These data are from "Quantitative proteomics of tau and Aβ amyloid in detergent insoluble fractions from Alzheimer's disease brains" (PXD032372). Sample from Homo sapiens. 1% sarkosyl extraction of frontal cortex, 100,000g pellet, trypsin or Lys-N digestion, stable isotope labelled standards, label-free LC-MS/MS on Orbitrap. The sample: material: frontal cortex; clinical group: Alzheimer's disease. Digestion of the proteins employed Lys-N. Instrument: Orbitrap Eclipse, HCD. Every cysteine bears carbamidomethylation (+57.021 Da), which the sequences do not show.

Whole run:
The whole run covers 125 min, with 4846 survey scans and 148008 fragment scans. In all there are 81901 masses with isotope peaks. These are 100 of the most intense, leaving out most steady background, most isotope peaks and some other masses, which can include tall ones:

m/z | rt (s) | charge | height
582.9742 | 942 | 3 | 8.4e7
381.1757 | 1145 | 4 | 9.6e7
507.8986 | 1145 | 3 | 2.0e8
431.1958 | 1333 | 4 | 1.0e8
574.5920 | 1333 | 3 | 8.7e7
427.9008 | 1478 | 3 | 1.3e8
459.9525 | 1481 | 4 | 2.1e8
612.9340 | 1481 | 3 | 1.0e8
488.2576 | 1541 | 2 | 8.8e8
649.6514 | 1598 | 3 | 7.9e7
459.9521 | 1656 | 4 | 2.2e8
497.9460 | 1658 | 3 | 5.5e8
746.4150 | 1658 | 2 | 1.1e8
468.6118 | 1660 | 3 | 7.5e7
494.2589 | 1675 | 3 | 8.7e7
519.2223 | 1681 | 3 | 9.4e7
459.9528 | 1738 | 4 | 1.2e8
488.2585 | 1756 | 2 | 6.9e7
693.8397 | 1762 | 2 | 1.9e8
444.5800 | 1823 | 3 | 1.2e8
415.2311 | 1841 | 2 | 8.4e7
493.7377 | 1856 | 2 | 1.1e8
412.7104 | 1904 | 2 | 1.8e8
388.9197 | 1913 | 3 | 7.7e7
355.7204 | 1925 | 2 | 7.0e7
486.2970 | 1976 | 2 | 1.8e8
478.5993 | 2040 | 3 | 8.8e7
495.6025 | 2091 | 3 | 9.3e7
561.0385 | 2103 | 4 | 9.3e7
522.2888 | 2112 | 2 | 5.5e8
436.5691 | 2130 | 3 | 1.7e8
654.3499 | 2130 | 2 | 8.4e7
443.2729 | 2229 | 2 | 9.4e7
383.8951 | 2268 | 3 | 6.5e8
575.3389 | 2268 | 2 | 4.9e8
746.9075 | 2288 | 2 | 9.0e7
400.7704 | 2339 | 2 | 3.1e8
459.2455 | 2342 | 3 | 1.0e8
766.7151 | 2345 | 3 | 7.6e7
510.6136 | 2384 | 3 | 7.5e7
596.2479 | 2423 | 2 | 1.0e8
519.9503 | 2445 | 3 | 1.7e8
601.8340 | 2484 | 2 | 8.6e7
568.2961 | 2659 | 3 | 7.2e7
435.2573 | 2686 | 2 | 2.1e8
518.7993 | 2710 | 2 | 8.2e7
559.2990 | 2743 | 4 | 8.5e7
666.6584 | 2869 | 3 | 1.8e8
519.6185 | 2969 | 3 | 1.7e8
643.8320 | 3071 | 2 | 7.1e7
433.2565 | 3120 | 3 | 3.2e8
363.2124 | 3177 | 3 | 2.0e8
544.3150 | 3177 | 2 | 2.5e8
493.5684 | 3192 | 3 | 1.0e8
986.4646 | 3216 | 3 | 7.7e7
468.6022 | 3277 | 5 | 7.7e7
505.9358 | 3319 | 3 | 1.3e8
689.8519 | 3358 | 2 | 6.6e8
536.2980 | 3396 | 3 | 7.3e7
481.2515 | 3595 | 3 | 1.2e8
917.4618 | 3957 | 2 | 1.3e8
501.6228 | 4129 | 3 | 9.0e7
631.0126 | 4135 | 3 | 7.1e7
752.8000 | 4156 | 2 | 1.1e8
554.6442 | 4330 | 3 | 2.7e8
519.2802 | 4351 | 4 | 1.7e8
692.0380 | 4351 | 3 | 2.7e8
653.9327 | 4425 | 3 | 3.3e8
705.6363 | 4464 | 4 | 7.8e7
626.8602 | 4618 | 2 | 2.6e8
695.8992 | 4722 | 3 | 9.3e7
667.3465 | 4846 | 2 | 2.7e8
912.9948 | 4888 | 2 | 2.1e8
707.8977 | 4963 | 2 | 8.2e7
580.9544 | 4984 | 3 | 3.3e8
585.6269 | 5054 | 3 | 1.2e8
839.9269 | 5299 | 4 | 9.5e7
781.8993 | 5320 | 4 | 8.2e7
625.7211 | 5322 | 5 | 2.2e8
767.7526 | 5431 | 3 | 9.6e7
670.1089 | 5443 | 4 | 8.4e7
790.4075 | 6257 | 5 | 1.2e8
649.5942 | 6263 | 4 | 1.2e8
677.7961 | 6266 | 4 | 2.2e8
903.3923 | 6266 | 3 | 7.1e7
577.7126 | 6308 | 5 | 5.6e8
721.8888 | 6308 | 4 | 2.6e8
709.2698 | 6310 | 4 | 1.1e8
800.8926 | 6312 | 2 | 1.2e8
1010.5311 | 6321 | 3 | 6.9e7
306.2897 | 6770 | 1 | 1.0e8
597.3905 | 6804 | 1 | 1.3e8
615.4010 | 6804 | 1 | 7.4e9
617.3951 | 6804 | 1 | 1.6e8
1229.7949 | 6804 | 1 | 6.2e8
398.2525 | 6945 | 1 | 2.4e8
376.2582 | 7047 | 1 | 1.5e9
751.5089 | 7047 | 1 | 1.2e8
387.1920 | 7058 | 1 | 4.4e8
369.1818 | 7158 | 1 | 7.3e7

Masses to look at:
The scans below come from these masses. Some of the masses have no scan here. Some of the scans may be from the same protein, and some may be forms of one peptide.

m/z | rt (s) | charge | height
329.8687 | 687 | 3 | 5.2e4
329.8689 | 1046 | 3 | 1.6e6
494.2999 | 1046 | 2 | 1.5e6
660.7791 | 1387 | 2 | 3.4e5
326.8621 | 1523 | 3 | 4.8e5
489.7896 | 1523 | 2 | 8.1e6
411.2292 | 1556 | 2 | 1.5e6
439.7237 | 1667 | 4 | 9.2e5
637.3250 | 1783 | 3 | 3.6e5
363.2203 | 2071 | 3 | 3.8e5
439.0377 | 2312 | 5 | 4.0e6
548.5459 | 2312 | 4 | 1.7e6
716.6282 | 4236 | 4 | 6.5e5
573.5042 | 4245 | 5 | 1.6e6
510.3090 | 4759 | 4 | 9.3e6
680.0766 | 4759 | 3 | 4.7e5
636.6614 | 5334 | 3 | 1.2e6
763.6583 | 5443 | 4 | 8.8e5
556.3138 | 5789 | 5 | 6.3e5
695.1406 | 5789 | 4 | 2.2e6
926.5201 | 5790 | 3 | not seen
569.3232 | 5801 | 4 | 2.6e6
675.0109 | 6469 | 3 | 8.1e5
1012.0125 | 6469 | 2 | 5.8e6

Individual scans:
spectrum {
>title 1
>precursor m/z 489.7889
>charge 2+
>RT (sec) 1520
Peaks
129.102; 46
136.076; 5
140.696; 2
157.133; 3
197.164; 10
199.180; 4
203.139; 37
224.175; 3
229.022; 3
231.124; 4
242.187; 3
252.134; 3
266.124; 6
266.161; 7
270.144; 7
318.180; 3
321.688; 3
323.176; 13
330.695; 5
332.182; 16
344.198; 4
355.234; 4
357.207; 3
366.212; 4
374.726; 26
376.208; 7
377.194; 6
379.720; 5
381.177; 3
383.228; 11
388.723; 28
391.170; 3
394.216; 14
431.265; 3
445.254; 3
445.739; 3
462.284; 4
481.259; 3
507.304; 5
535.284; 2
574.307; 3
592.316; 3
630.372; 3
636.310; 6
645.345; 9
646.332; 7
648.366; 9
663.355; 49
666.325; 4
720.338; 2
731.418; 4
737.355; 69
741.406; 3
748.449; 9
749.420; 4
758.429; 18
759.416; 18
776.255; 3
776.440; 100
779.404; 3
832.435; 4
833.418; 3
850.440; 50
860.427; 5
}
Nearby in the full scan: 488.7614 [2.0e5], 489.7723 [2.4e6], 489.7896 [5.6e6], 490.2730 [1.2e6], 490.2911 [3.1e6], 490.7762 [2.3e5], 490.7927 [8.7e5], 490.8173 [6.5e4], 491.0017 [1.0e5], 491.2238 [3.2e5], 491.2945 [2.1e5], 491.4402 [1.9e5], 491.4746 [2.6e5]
Potential peptides:
1. KHQPTAIIA	99%
Protein: Transketolase (TKT, P29401)
Explained peaks: 203.14: y2, 266.16: b2, 394.22: b3, 592.32: b5, 663.36: b6, 332.18: b6++, 776.44: b7, 388.72: b7++, 376.21: b3-H2O, 377.19: b3-NH3, 574.31: b5-H2O, 645.35: b6-H2O, 646.33: b6-NH3, 323.18: b6-H2O++, 758.43: b7-H2O, 759.42: b7-NH3, 379.72: b7-H2O++, 748.45: a7, 252.13: int PTA-H2O, 266.12: int HQ, 270.14: int PTA, 383.23: int PTAI

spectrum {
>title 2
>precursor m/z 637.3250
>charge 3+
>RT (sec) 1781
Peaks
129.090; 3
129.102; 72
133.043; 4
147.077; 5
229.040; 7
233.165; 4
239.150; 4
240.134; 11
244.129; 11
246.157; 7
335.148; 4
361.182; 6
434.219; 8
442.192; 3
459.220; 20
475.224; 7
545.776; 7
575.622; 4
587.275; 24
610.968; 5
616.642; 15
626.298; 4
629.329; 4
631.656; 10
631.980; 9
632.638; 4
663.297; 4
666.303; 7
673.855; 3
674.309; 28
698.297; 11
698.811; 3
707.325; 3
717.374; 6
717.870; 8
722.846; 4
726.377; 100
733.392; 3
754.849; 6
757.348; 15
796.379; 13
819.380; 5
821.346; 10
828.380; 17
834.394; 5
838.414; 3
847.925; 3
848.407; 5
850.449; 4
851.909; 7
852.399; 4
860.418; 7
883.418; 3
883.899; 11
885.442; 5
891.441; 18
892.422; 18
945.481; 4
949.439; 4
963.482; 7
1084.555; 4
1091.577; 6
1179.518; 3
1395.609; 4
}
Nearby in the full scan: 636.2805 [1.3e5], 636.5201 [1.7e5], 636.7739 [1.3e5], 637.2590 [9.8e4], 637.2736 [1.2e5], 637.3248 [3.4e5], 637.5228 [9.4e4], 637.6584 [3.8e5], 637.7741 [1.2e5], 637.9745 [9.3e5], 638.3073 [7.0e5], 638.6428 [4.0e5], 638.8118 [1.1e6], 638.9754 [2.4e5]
Potential peptides:
1. KSQDPRNPHNDRFVLS	90%
Protein: Transketolase (TKT, P29401)
Explained peaks: 850.45: y7, 1084.56: y9, 726.38: y12++, 847.93: y14++, 891.44: y15++, 459.22: b4, 717.37: y12-H2O++, 717.87: y12-NH3++, 442.19: b4-NH3, 631.66: precursor-NH3+++
Likely co-fragmented peptide: KQFLSETEKM(ox)SPEDRA (3+, m/z 637.97): 246.16: y2, 361.18: y3, 674.31: y6, 733.39: b6, 821.35: y7, 949.44: y8, 963.48: b8, 1091.58: b9, 1395.61: y12

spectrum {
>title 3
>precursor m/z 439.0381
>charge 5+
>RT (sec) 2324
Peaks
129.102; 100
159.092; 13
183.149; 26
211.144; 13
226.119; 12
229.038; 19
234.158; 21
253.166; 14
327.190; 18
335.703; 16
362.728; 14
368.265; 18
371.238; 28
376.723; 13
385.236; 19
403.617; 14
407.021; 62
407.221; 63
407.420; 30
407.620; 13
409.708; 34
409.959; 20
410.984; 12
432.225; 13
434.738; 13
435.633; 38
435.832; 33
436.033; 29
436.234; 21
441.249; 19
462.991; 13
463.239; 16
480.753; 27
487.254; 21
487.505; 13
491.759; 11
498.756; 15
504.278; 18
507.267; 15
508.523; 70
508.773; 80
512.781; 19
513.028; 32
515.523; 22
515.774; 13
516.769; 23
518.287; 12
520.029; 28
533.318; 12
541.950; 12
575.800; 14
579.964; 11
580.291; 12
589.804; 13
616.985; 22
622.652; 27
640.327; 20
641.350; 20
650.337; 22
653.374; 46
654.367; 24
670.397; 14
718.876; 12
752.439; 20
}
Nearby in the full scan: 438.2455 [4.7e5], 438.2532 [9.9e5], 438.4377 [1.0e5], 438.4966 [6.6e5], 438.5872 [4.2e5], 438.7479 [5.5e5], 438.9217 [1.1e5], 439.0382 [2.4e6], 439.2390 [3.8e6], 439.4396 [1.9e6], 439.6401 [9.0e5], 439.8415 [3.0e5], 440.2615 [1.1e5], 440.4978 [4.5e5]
Potential peptides:
1. KGRGITGVEDKESWHGKPLP	90%
Protein: Transketolase (TKT, P29401)
Explained peaks: 670.40: b7, 335.70: b7++, 385.24: b8++, 507.27: b10++, 579.96: b16+++, 622.65: b17+++, 211.14: y2-H2O, 516.77: y9-H2O++, 653.37: b7-NH3, 327.19: b7-NH3++, 752.44: b8-NH3, 376.72: b8-NH3++, 441.25: b9-NH3++, 498.76: b10-NH3++, 435.63: precursor-NH3^5, 159.09: imm W, 435.83: precursor-NH3^5 iso1, 436.03: precursor-NH3^5 iso2, 436.23: precursor-NH3^5 iso3

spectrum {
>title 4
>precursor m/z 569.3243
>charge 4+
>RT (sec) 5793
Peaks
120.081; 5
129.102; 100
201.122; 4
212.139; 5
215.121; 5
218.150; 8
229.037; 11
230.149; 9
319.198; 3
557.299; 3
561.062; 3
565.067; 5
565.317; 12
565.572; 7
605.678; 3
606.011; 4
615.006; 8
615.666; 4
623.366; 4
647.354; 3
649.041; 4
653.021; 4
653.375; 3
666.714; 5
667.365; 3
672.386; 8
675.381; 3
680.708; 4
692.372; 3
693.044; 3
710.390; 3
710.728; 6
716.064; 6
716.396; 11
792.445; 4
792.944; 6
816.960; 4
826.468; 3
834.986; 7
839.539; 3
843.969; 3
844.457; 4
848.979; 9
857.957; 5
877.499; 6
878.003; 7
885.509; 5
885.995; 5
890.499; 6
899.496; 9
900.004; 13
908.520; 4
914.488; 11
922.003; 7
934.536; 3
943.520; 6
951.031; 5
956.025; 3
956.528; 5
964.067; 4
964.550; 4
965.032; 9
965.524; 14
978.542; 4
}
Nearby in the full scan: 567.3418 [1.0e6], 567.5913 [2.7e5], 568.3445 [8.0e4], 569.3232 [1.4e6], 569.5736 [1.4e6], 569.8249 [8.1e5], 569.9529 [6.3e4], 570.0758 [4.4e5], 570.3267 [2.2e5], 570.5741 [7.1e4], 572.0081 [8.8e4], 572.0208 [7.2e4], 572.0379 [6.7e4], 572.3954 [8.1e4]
Potential peptides:
1. KMFGIDRDAIAQAVRGLITKA	90%
Protein: Transketolase (TKT, P29401)
Explained peaks: 218.15: y2, 319.20: y3, 934.54: y18++, 623.37: y18+++, 672.39: y19+++, 716.06: y20+++, 922.00: b17++, 615.01: b17+++, 978.54: b18++, 201.12: y2-NH3, 839.54: y8-H2O, 565.07: precursor-NH3++++, 120.08: imm F, 565.32: precursor-NH3++++ iso1, 565.57: precursor-NH3++++ iso2, 716.40: y20+++ iso1

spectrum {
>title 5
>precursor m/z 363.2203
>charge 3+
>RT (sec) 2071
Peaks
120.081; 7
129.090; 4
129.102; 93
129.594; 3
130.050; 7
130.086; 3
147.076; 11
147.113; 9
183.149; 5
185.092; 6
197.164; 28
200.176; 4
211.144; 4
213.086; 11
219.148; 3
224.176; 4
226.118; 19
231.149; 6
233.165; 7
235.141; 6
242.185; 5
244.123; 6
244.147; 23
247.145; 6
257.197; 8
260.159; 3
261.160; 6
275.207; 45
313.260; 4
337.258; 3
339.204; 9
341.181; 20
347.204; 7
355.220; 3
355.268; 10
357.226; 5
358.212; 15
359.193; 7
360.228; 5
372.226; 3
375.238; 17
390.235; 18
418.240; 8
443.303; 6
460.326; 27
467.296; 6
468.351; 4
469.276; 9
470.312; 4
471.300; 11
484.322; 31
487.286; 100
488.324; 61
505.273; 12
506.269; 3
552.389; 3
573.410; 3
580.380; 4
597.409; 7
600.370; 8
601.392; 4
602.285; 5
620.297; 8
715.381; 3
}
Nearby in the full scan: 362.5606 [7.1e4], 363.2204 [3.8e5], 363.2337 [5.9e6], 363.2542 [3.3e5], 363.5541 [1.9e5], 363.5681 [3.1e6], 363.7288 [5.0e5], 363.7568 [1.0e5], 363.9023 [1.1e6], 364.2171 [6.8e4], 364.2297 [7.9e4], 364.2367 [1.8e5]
Potential peptides:
1. KLILDSARAT	90%
Protein: Transketolase (TKT, P29401)
Explained peaks: 347.20: y3, 418.24: y4, 505.27: y5, 620.30: y6, 242.19: b2, 355.27: b3, 468.35: b4, 602.29: y6-H2O, 715.38: y7-H2O, 224.18: b2-H2O, 337.26: b3-H2O
Likely co-fragmented peptide: KVFLLPDKK (3+, m/z 363.23): 147.11: y1, 275.21: y2, 375.24: b3, 390.24: y3, 487.29: y4, 488.32: b4, 600.37: y5

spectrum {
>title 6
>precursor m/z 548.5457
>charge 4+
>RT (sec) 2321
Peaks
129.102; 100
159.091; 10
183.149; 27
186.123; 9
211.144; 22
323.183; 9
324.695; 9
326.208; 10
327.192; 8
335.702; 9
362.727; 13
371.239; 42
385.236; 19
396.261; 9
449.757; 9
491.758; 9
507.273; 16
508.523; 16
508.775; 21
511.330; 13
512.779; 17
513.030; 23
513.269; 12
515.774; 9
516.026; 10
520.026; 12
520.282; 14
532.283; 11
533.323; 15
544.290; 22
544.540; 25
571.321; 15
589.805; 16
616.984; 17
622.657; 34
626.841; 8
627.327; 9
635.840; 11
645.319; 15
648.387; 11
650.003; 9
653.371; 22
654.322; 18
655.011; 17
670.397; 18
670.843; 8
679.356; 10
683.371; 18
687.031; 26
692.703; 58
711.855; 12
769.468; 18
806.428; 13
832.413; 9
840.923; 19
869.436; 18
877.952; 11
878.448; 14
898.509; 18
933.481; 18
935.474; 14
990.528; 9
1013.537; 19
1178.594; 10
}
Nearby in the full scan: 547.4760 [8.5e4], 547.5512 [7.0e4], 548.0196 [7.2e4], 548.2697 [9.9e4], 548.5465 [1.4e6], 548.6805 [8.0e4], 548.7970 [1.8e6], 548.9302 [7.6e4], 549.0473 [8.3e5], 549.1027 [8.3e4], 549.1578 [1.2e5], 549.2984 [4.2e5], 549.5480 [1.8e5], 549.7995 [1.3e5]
The same neutral mass as scan 3, in a different charge state and at about the same time. The peaks in common include scan 3's b7, b7++, b8++, b10++ and b17+++.
Potential peptides:
1. KGRGITGVEDKESWHGKPLP	99%
Protein: Transketolase (TKT, P29401)
Explained peaks: 326.21: y3, 511.33: y5, 648.39: y6, 324.70: y6++, 711.86: y12++, 186.12: b2, 670.40: b7, 335.70: b7++, 769.47: b8, 385.24: b8++, 898.51: b9, 449.76: b9++, 1013.54: b10, 507.27: b10++, 571.32: b11++, 635.84: b12++, 679.36: b13++, 840.92: b15++, 869.44: b16++, 933.48: b17++, 622.66: b17+++, 655.01: b18+++, 692.70: b19+++, 211.14: y2-H2O, 653.37: b7-NH3, 327.19: b7-NH3++, 626.84: b12-H2O++, 627.33: b12-NH3++, 670.84: b13-NH3++, 832.41: b15-NH3++, 544.29: precursor-NH3++++, 323.18: int HGK, 396.26: int GKPL, 159.09: imm W, 544.54: precursor-NH3++++ iso1

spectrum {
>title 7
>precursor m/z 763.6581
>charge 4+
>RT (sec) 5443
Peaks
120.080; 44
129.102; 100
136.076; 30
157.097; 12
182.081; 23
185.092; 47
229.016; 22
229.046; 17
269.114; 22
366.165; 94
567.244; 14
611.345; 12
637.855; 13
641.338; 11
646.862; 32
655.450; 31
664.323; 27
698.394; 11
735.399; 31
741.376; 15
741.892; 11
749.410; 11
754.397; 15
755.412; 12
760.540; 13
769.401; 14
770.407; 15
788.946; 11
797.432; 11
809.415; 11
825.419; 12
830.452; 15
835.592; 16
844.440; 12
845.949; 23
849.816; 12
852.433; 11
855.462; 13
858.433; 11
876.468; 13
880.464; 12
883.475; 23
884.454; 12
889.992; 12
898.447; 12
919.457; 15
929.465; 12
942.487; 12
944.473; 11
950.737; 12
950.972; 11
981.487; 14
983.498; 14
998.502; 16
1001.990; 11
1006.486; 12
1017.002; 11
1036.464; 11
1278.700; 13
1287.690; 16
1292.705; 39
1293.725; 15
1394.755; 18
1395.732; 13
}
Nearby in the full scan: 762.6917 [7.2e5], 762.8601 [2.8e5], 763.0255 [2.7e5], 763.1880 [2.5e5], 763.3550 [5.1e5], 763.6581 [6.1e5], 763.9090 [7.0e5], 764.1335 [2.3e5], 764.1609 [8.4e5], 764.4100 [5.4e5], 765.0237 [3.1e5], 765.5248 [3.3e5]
Potential peptides:
1. KKILATPPQEDAPSVDIANIRMPSLPSY	90%
Protein: Transketolase (TKT, P29401)
Explained peaks: 182.08: y1, 269.11: y2, 366.17: y3, 880.46: y16++, 129.10: b2++, 655.45: b6, 611.35: b11++, 646.86: b12++, 845.95: b16++, 637.86: b12-H2O++, 567.24: int PPQED, 136.08: imm Y

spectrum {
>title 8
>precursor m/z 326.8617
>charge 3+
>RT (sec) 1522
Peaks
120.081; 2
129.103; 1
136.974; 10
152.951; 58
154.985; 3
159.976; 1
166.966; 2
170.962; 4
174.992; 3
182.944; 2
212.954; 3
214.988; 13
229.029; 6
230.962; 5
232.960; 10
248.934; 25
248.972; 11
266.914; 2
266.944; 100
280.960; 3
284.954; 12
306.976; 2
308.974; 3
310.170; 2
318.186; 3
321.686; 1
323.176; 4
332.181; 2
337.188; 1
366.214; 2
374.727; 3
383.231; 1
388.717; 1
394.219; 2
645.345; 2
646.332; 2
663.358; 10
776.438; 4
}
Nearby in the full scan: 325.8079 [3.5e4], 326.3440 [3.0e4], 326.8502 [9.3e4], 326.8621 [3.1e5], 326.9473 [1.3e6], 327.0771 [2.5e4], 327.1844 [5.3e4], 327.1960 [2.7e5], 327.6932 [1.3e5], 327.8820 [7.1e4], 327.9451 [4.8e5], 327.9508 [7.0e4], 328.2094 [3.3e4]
Same neutral mass as scan 1, at another charge and at about the same time. Recurring here: that scan's b3, b6, b6++ and b7.
Potential peptides:
1. KHQPTAIIA	90%
Protein: Transketolase (TKT, P29401)
Explained peaks: 394.22: b3, 663.36: b6, 332.18: b6++, 776.44: b7, 645.35: b6-H2O, 646.33: b6-NH3, 323.18: b6-H2O++

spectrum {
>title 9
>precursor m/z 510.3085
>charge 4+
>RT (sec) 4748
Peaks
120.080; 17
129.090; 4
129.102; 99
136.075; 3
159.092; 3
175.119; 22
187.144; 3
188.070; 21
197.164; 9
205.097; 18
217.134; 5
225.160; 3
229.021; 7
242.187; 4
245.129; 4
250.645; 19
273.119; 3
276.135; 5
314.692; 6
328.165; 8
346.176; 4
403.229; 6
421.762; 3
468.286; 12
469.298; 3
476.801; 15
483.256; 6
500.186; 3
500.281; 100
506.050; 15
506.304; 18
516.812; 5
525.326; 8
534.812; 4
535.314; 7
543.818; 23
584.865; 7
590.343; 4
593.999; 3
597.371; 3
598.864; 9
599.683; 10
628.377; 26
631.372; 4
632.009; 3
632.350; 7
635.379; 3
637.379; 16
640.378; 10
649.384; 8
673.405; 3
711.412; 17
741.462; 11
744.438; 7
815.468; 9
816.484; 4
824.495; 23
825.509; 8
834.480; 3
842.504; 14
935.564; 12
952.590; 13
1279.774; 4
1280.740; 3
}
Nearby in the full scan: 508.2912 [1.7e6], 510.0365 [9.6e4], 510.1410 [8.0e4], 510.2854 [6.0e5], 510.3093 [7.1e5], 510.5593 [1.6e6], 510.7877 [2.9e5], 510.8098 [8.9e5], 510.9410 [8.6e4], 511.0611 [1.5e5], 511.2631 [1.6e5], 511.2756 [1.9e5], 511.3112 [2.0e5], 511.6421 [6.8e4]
Potential peptides:
1. KINIRVLDPFTIKPLDR	99%
Protein: Transketolase (TKT, P29401)
Explained peaks: 175.12: y1, 403.23: y3, 500.28: y4, 250.65: y4++, 628.38: y5, 314.69: y5++, 741.46: y6, 842.50: y7, 421.76: y7++, 543.82: y9++, 599.68: y15+++, 637.38: y16+++, 242.19: b2, 952.59: b8, 476.80: b8++, 525.33: b9++, 598.86: b10++, 649.38: b11++, 273.12: y2-NH3, 483.26: y4-NH3, 824.50: y7-H2O, 534.81: y9-H2O++, 225.16: b2-NH3, 935.56: b8-NH3, 468.29: b8-NH3++, 516.81: b9-NH3++, 590.34: b10-NH3++, 1280.74: b11-NH3, 640.38: b11-H2O++, 506.05: precursor-NH3++++, 217.13: int PF-CO, 245.13: int PF, 328.17: int PFT-H2O, 346.18: int PFT, 120.08: imm F, 506.30: precursor-NH3++++ iso1

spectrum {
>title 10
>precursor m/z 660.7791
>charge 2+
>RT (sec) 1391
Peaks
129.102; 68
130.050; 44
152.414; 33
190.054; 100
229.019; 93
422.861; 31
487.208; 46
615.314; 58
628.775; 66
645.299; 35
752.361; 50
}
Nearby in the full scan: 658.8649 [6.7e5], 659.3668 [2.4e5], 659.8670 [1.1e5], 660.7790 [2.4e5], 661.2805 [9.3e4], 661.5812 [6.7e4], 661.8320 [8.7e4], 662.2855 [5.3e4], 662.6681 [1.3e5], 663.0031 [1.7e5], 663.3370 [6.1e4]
Potential peptides:
1. (ac)-M(ox)ESYHKPDQQ	90%
Protein: Transketolase (TKT, P29401)
Explained peaks: 487.21: y4, 615.31: y5, 752.36: y6, 190.05: b1, 130.05: y1-NH3

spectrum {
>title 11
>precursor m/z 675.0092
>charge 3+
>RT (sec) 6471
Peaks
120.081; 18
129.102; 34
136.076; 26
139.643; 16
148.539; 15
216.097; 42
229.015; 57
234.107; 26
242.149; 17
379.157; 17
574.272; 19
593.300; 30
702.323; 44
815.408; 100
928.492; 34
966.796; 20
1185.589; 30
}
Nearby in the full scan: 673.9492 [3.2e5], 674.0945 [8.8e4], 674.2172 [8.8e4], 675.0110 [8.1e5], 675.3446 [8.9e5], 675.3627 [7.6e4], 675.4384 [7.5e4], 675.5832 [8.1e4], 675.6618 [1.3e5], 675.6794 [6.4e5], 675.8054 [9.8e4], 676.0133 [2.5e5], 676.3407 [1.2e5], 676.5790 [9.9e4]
Potential peptides:
1. KNMAEQIIQEIYSQIQS	90%
Protein: Transketolase (TKT, P29401)
Explained peaks: 234.11: y2, 702.32: b6, 815.41: b7, 928.49: b8, 1185.59: b10, 593.30: b10++, 216.10: y2-H2O, 242.15: int QI, 136.08: imm Y

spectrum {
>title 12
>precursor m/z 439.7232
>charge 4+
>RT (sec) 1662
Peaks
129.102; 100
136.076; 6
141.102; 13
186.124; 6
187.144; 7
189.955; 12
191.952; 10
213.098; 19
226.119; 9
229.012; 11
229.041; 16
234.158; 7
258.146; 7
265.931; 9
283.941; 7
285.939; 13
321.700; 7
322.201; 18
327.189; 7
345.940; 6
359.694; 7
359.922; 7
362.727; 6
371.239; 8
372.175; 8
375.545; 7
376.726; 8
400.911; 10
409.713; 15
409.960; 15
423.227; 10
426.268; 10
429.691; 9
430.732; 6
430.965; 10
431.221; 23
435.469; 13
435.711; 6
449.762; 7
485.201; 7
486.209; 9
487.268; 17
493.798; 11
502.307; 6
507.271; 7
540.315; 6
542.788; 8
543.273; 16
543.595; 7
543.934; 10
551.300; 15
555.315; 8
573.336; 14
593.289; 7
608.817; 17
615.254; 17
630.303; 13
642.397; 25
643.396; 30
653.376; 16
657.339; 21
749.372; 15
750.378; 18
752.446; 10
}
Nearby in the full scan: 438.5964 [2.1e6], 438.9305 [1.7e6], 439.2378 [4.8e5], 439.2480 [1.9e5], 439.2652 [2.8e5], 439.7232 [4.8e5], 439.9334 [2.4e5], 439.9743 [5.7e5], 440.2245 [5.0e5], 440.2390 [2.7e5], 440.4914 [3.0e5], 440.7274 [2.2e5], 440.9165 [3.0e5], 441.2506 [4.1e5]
Against scan 6, this peptide measures about 435.29 Da lighter. Shared peaks include scan 6's b2, b9++ and b10++. Shifted by that mass: scan 6's y6 to 213.10 (y2 here).
Potential peptides:
1. KGRGITGVEDKESWHG	90%
Protein: Transketolase (TKT, P29401)
Explained peaks: 213.10: y2, 486.21: y4, 615.25: y5, 372.18: y6++, 429.69: y7++, 543.27: y15+++, 186.12: b2, 449.76: b9++, 507.27: b10++, 485.20: y8-H2O++, 653.38: b7-NH3, 327.19: b7-NH3++, 752.45: b8-NH3, 376.73: b8-NH3++, 435.47: precursor-NH3++++

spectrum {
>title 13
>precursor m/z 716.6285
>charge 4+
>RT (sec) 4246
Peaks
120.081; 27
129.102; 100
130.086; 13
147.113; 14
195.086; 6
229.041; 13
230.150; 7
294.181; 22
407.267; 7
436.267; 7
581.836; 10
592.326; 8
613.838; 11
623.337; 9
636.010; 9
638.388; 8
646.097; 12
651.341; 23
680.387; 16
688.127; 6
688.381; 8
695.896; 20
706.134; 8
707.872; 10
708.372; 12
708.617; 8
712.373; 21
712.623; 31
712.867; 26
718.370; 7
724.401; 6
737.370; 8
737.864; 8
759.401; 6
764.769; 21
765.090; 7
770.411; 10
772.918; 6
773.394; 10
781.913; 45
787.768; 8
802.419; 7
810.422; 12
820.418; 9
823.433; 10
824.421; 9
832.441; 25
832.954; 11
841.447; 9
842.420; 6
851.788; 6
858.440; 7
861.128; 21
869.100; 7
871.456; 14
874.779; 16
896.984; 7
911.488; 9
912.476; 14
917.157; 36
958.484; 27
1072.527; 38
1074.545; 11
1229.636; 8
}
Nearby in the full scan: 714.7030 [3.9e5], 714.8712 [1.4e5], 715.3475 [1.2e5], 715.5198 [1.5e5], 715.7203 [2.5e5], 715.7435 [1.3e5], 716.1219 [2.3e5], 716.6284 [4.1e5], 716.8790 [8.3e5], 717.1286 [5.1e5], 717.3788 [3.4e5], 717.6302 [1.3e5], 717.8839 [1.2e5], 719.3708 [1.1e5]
Potential peptides:
1. KLGHASDRIIALDGDTKNSTFSEIFK	99%
Protein: Transketolase (TKT, P29401)
Explained peaks: 147.11: y1, 294.18: y2, 407.27: y3, 623.34: y5, 770.41: y6, 871.46: y7, 958.48: y8, 1072.53: y9, 651.34: y11++, 737.37: y13++, 874.78: y24+++, 912.48: y25+++, 436.27: b4, 581.84: b11++, 638.39: b12++, 695.90: b13++, 724.40: b14++, 781.91: b15++, 832.44: b16++, 636.01: b18+++, 129.10: y1-H2O, 130.09: y1-NH3, 842.42: y15-H2O++, 772.92: b15-H2O++, 773.39: b15-NH3++, 823.43: b16-H2O++, 712.37: precursor-NH3++++, 195.09: int GH, 230.15: int TK, 120.08: imm F, 712.62: precursor-NH3++++ iso1

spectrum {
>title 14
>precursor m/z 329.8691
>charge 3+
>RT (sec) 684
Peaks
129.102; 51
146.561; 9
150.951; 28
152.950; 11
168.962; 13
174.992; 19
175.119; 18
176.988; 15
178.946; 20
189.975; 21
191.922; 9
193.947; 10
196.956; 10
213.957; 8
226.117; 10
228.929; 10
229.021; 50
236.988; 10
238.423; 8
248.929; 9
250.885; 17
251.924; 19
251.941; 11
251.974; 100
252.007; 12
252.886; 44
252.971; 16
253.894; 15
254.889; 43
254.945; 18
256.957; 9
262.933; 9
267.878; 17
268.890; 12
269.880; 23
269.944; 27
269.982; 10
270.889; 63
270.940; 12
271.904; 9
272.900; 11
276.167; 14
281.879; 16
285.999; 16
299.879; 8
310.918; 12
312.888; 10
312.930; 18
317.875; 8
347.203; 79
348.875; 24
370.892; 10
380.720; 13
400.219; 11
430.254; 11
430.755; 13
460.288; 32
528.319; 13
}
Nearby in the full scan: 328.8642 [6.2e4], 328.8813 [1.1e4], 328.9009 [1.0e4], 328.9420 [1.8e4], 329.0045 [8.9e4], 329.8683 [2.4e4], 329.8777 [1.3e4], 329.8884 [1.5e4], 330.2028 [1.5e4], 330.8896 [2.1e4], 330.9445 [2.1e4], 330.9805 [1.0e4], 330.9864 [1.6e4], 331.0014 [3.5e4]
Potential peptides:
1. KVGDKIATR	99%
Protein: Transketolase (TKT, P29401)
Explained peaks: 175.12: y1, 276.17: y2, 347.20: y3, 460.29: y4, 380.72: y7++, 430.25: y8++, 400.22: b4, 528.32: b5

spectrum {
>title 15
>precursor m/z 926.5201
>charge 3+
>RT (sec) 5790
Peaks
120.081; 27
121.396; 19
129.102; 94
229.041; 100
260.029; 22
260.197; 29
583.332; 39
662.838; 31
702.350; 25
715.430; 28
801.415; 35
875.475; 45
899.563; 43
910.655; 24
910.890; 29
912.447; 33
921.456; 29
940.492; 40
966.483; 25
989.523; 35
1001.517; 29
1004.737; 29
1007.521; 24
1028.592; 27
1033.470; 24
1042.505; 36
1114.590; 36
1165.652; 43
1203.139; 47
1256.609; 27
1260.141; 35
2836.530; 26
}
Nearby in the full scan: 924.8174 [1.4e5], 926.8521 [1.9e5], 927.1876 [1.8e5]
Potential peptides:
1. KSKDDQVTVIGAGVTLHEALAAAELLK	90%
Protein: Transketolase (TKT, P29401)
Explained peaks: 260.20: y2, 715.43: y7, 899.56: y9, 1028.59: y10, 1165.65: y11, 583.33: y11++, 702.35: b6, 801.42: b7, 1001.52: b9, 1114.59: b10, 875.48: b17++, 1203.14: b24++, 129.10: y1-H2O

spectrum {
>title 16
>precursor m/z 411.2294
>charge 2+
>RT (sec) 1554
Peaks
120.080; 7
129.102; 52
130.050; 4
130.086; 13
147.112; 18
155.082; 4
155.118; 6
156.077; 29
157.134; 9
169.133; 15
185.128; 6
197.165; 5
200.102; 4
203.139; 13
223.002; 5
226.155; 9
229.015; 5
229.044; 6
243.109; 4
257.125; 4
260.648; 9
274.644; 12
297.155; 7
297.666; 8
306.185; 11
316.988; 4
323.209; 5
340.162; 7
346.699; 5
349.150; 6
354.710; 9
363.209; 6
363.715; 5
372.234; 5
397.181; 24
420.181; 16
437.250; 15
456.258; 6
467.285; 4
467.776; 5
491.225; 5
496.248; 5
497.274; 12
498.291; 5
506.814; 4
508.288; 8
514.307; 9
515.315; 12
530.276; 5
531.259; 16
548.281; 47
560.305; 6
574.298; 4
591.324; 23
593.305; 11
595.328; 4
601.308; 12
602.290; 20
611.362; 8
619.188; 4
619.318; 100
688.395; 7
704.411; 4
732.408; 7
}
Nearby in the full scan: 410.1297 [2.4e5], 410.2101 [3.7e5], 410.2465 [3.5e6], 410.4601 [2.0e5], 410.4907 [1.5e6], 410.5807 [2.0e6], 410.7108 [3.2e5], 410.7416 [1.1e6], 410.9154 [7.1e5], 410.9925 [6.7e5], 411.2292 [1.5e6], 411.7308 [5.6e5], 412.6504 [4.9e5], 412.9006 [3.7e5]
Potential peptides:
1. KAYGQALA	95%
Protein: Transketolase (TKT, P29401)
Explained peaks: 203.14: y2, 363.21: b3, 548.28: b5, 274.64: b5++, 619.32: b6, 732.41: b7, 185.13: y2-H2O, 530.28: b5-H2O, 531.26: b5-NH3, 601.31: b6-H2O, 602.29: b6-NH3, 591.32: a6, 704.41: a7, 257.13: int GQA, 349.15: int YGQ
Likely co-fragmented peptide: KRTQPPPKLPVGPSH (4+, m/z 410.49): 156.08: y1, 243.11: y2, 340.16: y3, 397.18: y4, 496.25: y5, 514.31: b4, 593.31: y6, 611.36: b5

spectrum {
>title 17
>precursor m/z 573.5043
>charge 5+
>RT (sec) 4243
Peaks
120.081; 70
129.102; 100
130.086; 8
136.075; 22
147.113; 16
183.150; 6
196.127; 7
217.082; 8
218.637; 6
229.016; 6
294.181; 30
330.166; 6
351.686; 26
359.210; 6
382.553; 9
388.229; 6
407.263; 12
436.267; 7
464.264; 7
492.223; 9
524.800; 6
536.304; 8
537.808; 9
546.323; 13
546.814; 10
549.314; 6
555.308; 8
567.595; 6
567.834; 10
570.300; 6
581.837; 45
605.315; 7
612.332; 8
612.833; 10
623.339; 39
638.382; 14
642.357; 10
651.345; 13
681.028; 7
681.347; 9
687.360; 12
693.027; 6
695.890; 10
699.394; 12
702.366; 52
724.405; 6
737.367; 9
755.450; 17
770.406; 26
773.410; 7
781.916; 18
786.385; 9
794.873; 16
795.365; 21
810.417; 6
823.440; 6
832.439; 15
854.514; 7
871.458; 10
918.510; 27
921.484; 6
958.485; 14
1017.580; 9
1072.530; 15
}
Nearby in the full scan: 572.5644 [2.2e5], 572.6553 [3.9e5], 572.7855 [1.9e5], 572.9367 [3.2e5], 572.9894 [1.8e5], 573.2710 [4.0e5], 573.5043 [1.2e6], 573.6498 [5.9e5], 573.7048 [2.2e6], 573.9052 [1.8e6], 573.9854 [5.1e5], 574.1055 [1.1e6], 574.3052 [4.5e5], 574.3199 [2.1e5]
The same neutral mass as scan 13, in a different charge state and at about the same time. Recurring here: scan 13's y3, y5, y6, y7, y8, y9, y11++ and y13++.
Potential peptides:
1. KLGHASDRIIALDGDTKNSTFSEIFK	99%
Protein: Transketolase (TKT, P29401)
Explained peaks: 147.11: y1, 294.18: y2, 407.26: y3, 536.30: y4, 623.34: y5, 770.41: y6, 871.46: y7, 958.49: y8, 1072.53: y9, 651.35: y11++, 737.37: y13++, 794.87: y14++, 436.27: b4, 218.64: b4++, 546.32: b10++, 581.84: b11++, 388.23: b11+++, 638.38: b12++, 695.89: b13++, 464.26: b13+++, 724.41: b14++, 781.92: b15++, 832.44: b16++, 129.10: y1-H2O, 130.09: y1-NH3, 537.81: b10-NH3++, 773.41: b15-NH3++, 823.44: b16-H2O++, 217.08: int DT, 330.17: int SEI, 120.08: imm F
Likely co-fragmented peptide: KPLM(ox)GVIYVPLTDKE (3+, m/z 573.65): 605.32: y5, 702.37: y6, 755.45: b7, 918.51: b8, 1017.58: b9

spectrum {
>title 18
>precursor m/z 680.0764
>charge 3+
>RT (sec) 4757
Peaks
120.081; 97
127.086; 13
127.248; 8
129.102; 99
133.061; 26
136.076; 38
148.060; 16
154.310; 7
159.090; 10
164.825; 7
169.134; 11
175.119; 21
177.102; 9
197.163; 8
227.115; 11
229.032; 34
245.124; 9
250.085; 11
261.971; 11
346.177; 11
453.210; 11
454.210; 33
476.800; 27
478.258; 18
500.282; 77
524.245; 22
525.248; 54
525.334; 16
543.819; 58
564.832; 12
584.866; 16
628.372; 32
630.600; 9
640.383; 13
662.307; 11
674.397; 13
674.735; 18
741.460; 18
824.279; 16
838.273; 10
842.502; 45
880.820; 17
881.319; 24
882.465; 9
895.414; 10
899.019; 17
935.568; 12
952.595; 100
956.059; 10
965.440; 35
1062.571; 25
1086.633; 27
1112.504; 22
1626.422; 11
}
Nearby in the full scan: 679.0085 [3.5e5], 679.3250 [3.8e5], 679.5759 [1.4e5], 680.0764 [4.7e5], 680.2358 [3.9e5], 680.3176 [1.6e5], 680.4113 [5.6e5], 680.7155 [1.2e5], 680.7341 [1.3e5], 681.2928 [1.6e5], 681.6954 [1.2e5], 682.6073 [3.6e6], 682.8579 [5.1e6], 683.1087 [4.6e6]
The same neutral mass as scan 9, in a different charge state and at about the same time. Recurring here: scan 9's b8++, b9++, y1, y4, y5, y6, y7 and y9++.
Potential peptides:
1. KINIRVLDPFTIKPLDR	99%
Protein: Transketolase (TKT, P29401)
Explained peaks: 175.12: y1, 500.28: y4, 628.37: y5, 741.46: y6, 842.50: y7, 1086.63: y9, 543.82: y9++, 899.02: y15++, 952.60: b8, 476.80: b8++, 525.33: b9++, 935.57: b8-NH3, 640.38: b11-H2O++, 674.40: precursor-NH3+++, 346.18: int PFT, 120.08: imm F, 674.74: precursor-NH3+++ iso1

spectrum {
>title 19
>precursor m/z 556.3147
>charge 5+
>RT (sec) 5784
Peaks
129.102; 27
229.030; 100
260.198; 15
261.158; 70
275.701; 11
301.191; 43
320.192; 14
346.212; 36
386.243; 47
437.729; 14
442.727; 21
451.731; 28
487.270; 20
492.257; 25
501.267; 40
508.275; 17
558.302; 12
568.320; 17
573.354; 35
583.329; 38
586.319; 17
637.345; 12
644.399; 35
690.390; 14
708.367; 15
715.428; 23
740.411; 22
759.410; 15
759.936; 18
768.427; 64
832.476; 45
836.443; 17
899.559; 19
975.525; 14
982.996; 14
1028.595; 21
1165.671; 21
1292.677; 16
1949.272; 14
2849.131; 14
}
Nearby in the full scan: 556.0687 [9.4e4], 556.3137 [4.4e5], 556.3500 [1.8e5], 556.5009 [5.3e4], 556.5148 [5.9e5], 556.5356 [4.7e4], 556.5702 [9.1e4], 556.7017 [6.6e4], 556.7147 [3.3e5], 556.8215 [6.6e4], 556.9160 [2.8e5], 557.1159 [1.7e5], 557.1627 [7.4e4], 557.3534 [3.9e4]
Same neutral mass as scan 15, at another charge and at about the same time. Shared peaks include scan 15's y2, y7, y9, y10, y11 and y11++.
Potential peptides:
1. KSKDDQVTVIGAGVTLHEALAAAELLK	99%
Protein: Transketolase (TKT, P29401)
Explained peaks: 260.20: y2, 573.35: y5, 644.40: y6, 715.43: y7, 899.56: y9, 1028.60: y10, 1165.67: y11, 583.33: y11++, 690.39: y13++, 832.48: y17++, 451.73: b8++, 501.27: b9++, 586.32: b11++, 975.53: b19++, 759.41: b23+++, 129.10: y1-H2O, 759.94: y15-NH3++, 442.73: b8-H2O++, 492.26: b9-H2O++

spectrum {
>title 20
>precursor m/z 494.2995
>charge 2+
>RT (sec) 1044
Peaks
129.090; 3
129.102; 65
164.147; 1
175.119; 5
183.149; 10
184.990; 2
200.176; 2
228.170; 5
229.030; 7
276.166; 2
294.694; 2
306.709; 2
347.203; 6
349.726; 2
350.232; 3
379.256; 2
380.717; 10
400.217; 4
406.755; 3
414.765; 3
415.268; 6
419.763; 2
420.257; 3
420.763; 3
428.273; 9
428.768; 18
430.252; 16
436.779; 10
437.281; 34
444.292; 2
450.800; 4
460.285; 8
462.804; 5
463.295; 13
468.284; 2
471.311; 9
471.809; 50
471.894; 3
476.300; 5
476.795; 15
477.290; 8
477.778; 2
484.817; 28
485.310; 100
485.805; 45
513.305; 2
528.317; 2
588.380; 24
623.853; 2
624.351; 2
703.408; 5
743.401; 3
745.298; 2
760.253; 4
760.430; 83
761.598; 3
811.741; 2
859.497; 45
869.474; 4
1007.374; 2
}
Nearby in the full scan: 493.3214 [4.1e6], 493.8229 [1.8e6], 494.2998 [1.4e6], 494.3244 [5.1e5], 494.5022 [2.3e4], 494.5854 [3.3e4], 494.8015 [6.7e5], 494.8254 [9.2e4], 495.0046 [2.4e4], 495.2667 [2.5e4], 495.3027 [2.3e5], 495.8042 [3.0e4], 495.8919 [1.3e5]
The same neutral mass as scan 14, at another charge, but 6 min later. Recurring here: scan 14's b4, b5, y1, y2, y3, y4, y7++ and y8++.
Potential peptides:
1. KVGDKIATR	99%
Protein: Transketolase (TKT, P29401)
Explained peaks: 175.12: y1, 276.17: y2, 347.20: y3, 460.29: y4, 588.38: y5, 294.69: y5++, 703.41: y6, 760.43: y7, 380.72: y7++, 859.50: y8, 430.25: y8++, 228.17: b2, 400.22: b4, 528.32: b5, 743.40: y7-NH3, 200.18: a2

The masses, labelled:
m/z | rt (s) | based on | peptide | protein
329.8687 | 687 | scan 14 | KVGDKIATR | TKT
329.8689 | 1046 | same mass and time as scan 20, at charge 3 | KVGDKIATR | TKT
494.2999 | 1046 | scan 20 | KVGDKIATR | TKT
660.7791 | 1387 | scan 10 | (ac)-M(ox)ESYHKPDQQ | TKT
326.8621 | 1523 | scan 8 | KHQPTAIIA | TKT
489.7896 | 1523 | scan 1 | KHQPTAIIA | TKT
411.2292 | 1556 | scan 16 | KAYGQALA | TKT
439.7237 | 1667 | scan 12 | KGRGITGVEDKESWHG | TKT
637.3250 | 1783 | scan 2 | KSQDPRNPHNDRFVLS | TKT
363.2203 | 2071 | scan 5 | KLILDSARAT | TKT
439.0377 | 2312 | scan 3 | KGRGITGVEDKESWHGKPLP | TKT
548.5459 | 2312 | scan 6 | KGRGITGVEDKESWHGKPLP | TKT
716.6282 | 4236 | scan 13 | KLGHASDRIIALDGDTKNSTFSEIFK | TKT
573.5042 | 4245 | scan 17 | KLGHASDRIIALDGDTKNSTFSEIFK | TKT
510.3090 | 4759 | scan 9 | KINIRVLDPFTIKPLDR | TKT
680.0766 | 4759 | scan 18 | KINIRVLDPFTIKPLDR | TKT
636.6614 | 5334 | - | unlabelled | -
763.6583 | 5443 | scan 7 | KKILATPPQEDAPSVDIANIRMPSLPSY | TKT
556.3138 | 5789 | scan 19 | KSKDDQVTVIGAGVTLHEALAAAELLK | TKT
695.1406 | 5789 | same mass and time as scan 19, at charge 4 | KSKDDQVTVIGAGVTLHEALAAAELLK | TKT
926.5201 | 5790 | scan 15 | KSKDDQVTVIGAGVTLHEALAAAELLK | TKT
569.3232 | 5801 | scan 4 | KMFGIDRDAIAQAVRGLITKA | TKT
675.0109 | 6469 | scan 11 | KNMAEQIIQEIYSQIQS | TKT
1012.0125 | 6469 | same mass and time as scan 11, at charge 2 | KNMAEQIIQEIYSQIQS | TKT

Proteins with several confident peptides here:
- Scans 1, 2, 3, 4, 5, 6, 7, 8, 9, 10, 11, 12, 13, 14, 15, 16, 17, 18, 19 and 20: 14 peptides of Transketolase (TKT, P29401). These scans cover residues 1-10, 59-74, 232-240, 244-280, 282-352, 497-523, 526-552 and 603-623 of its 623 residues.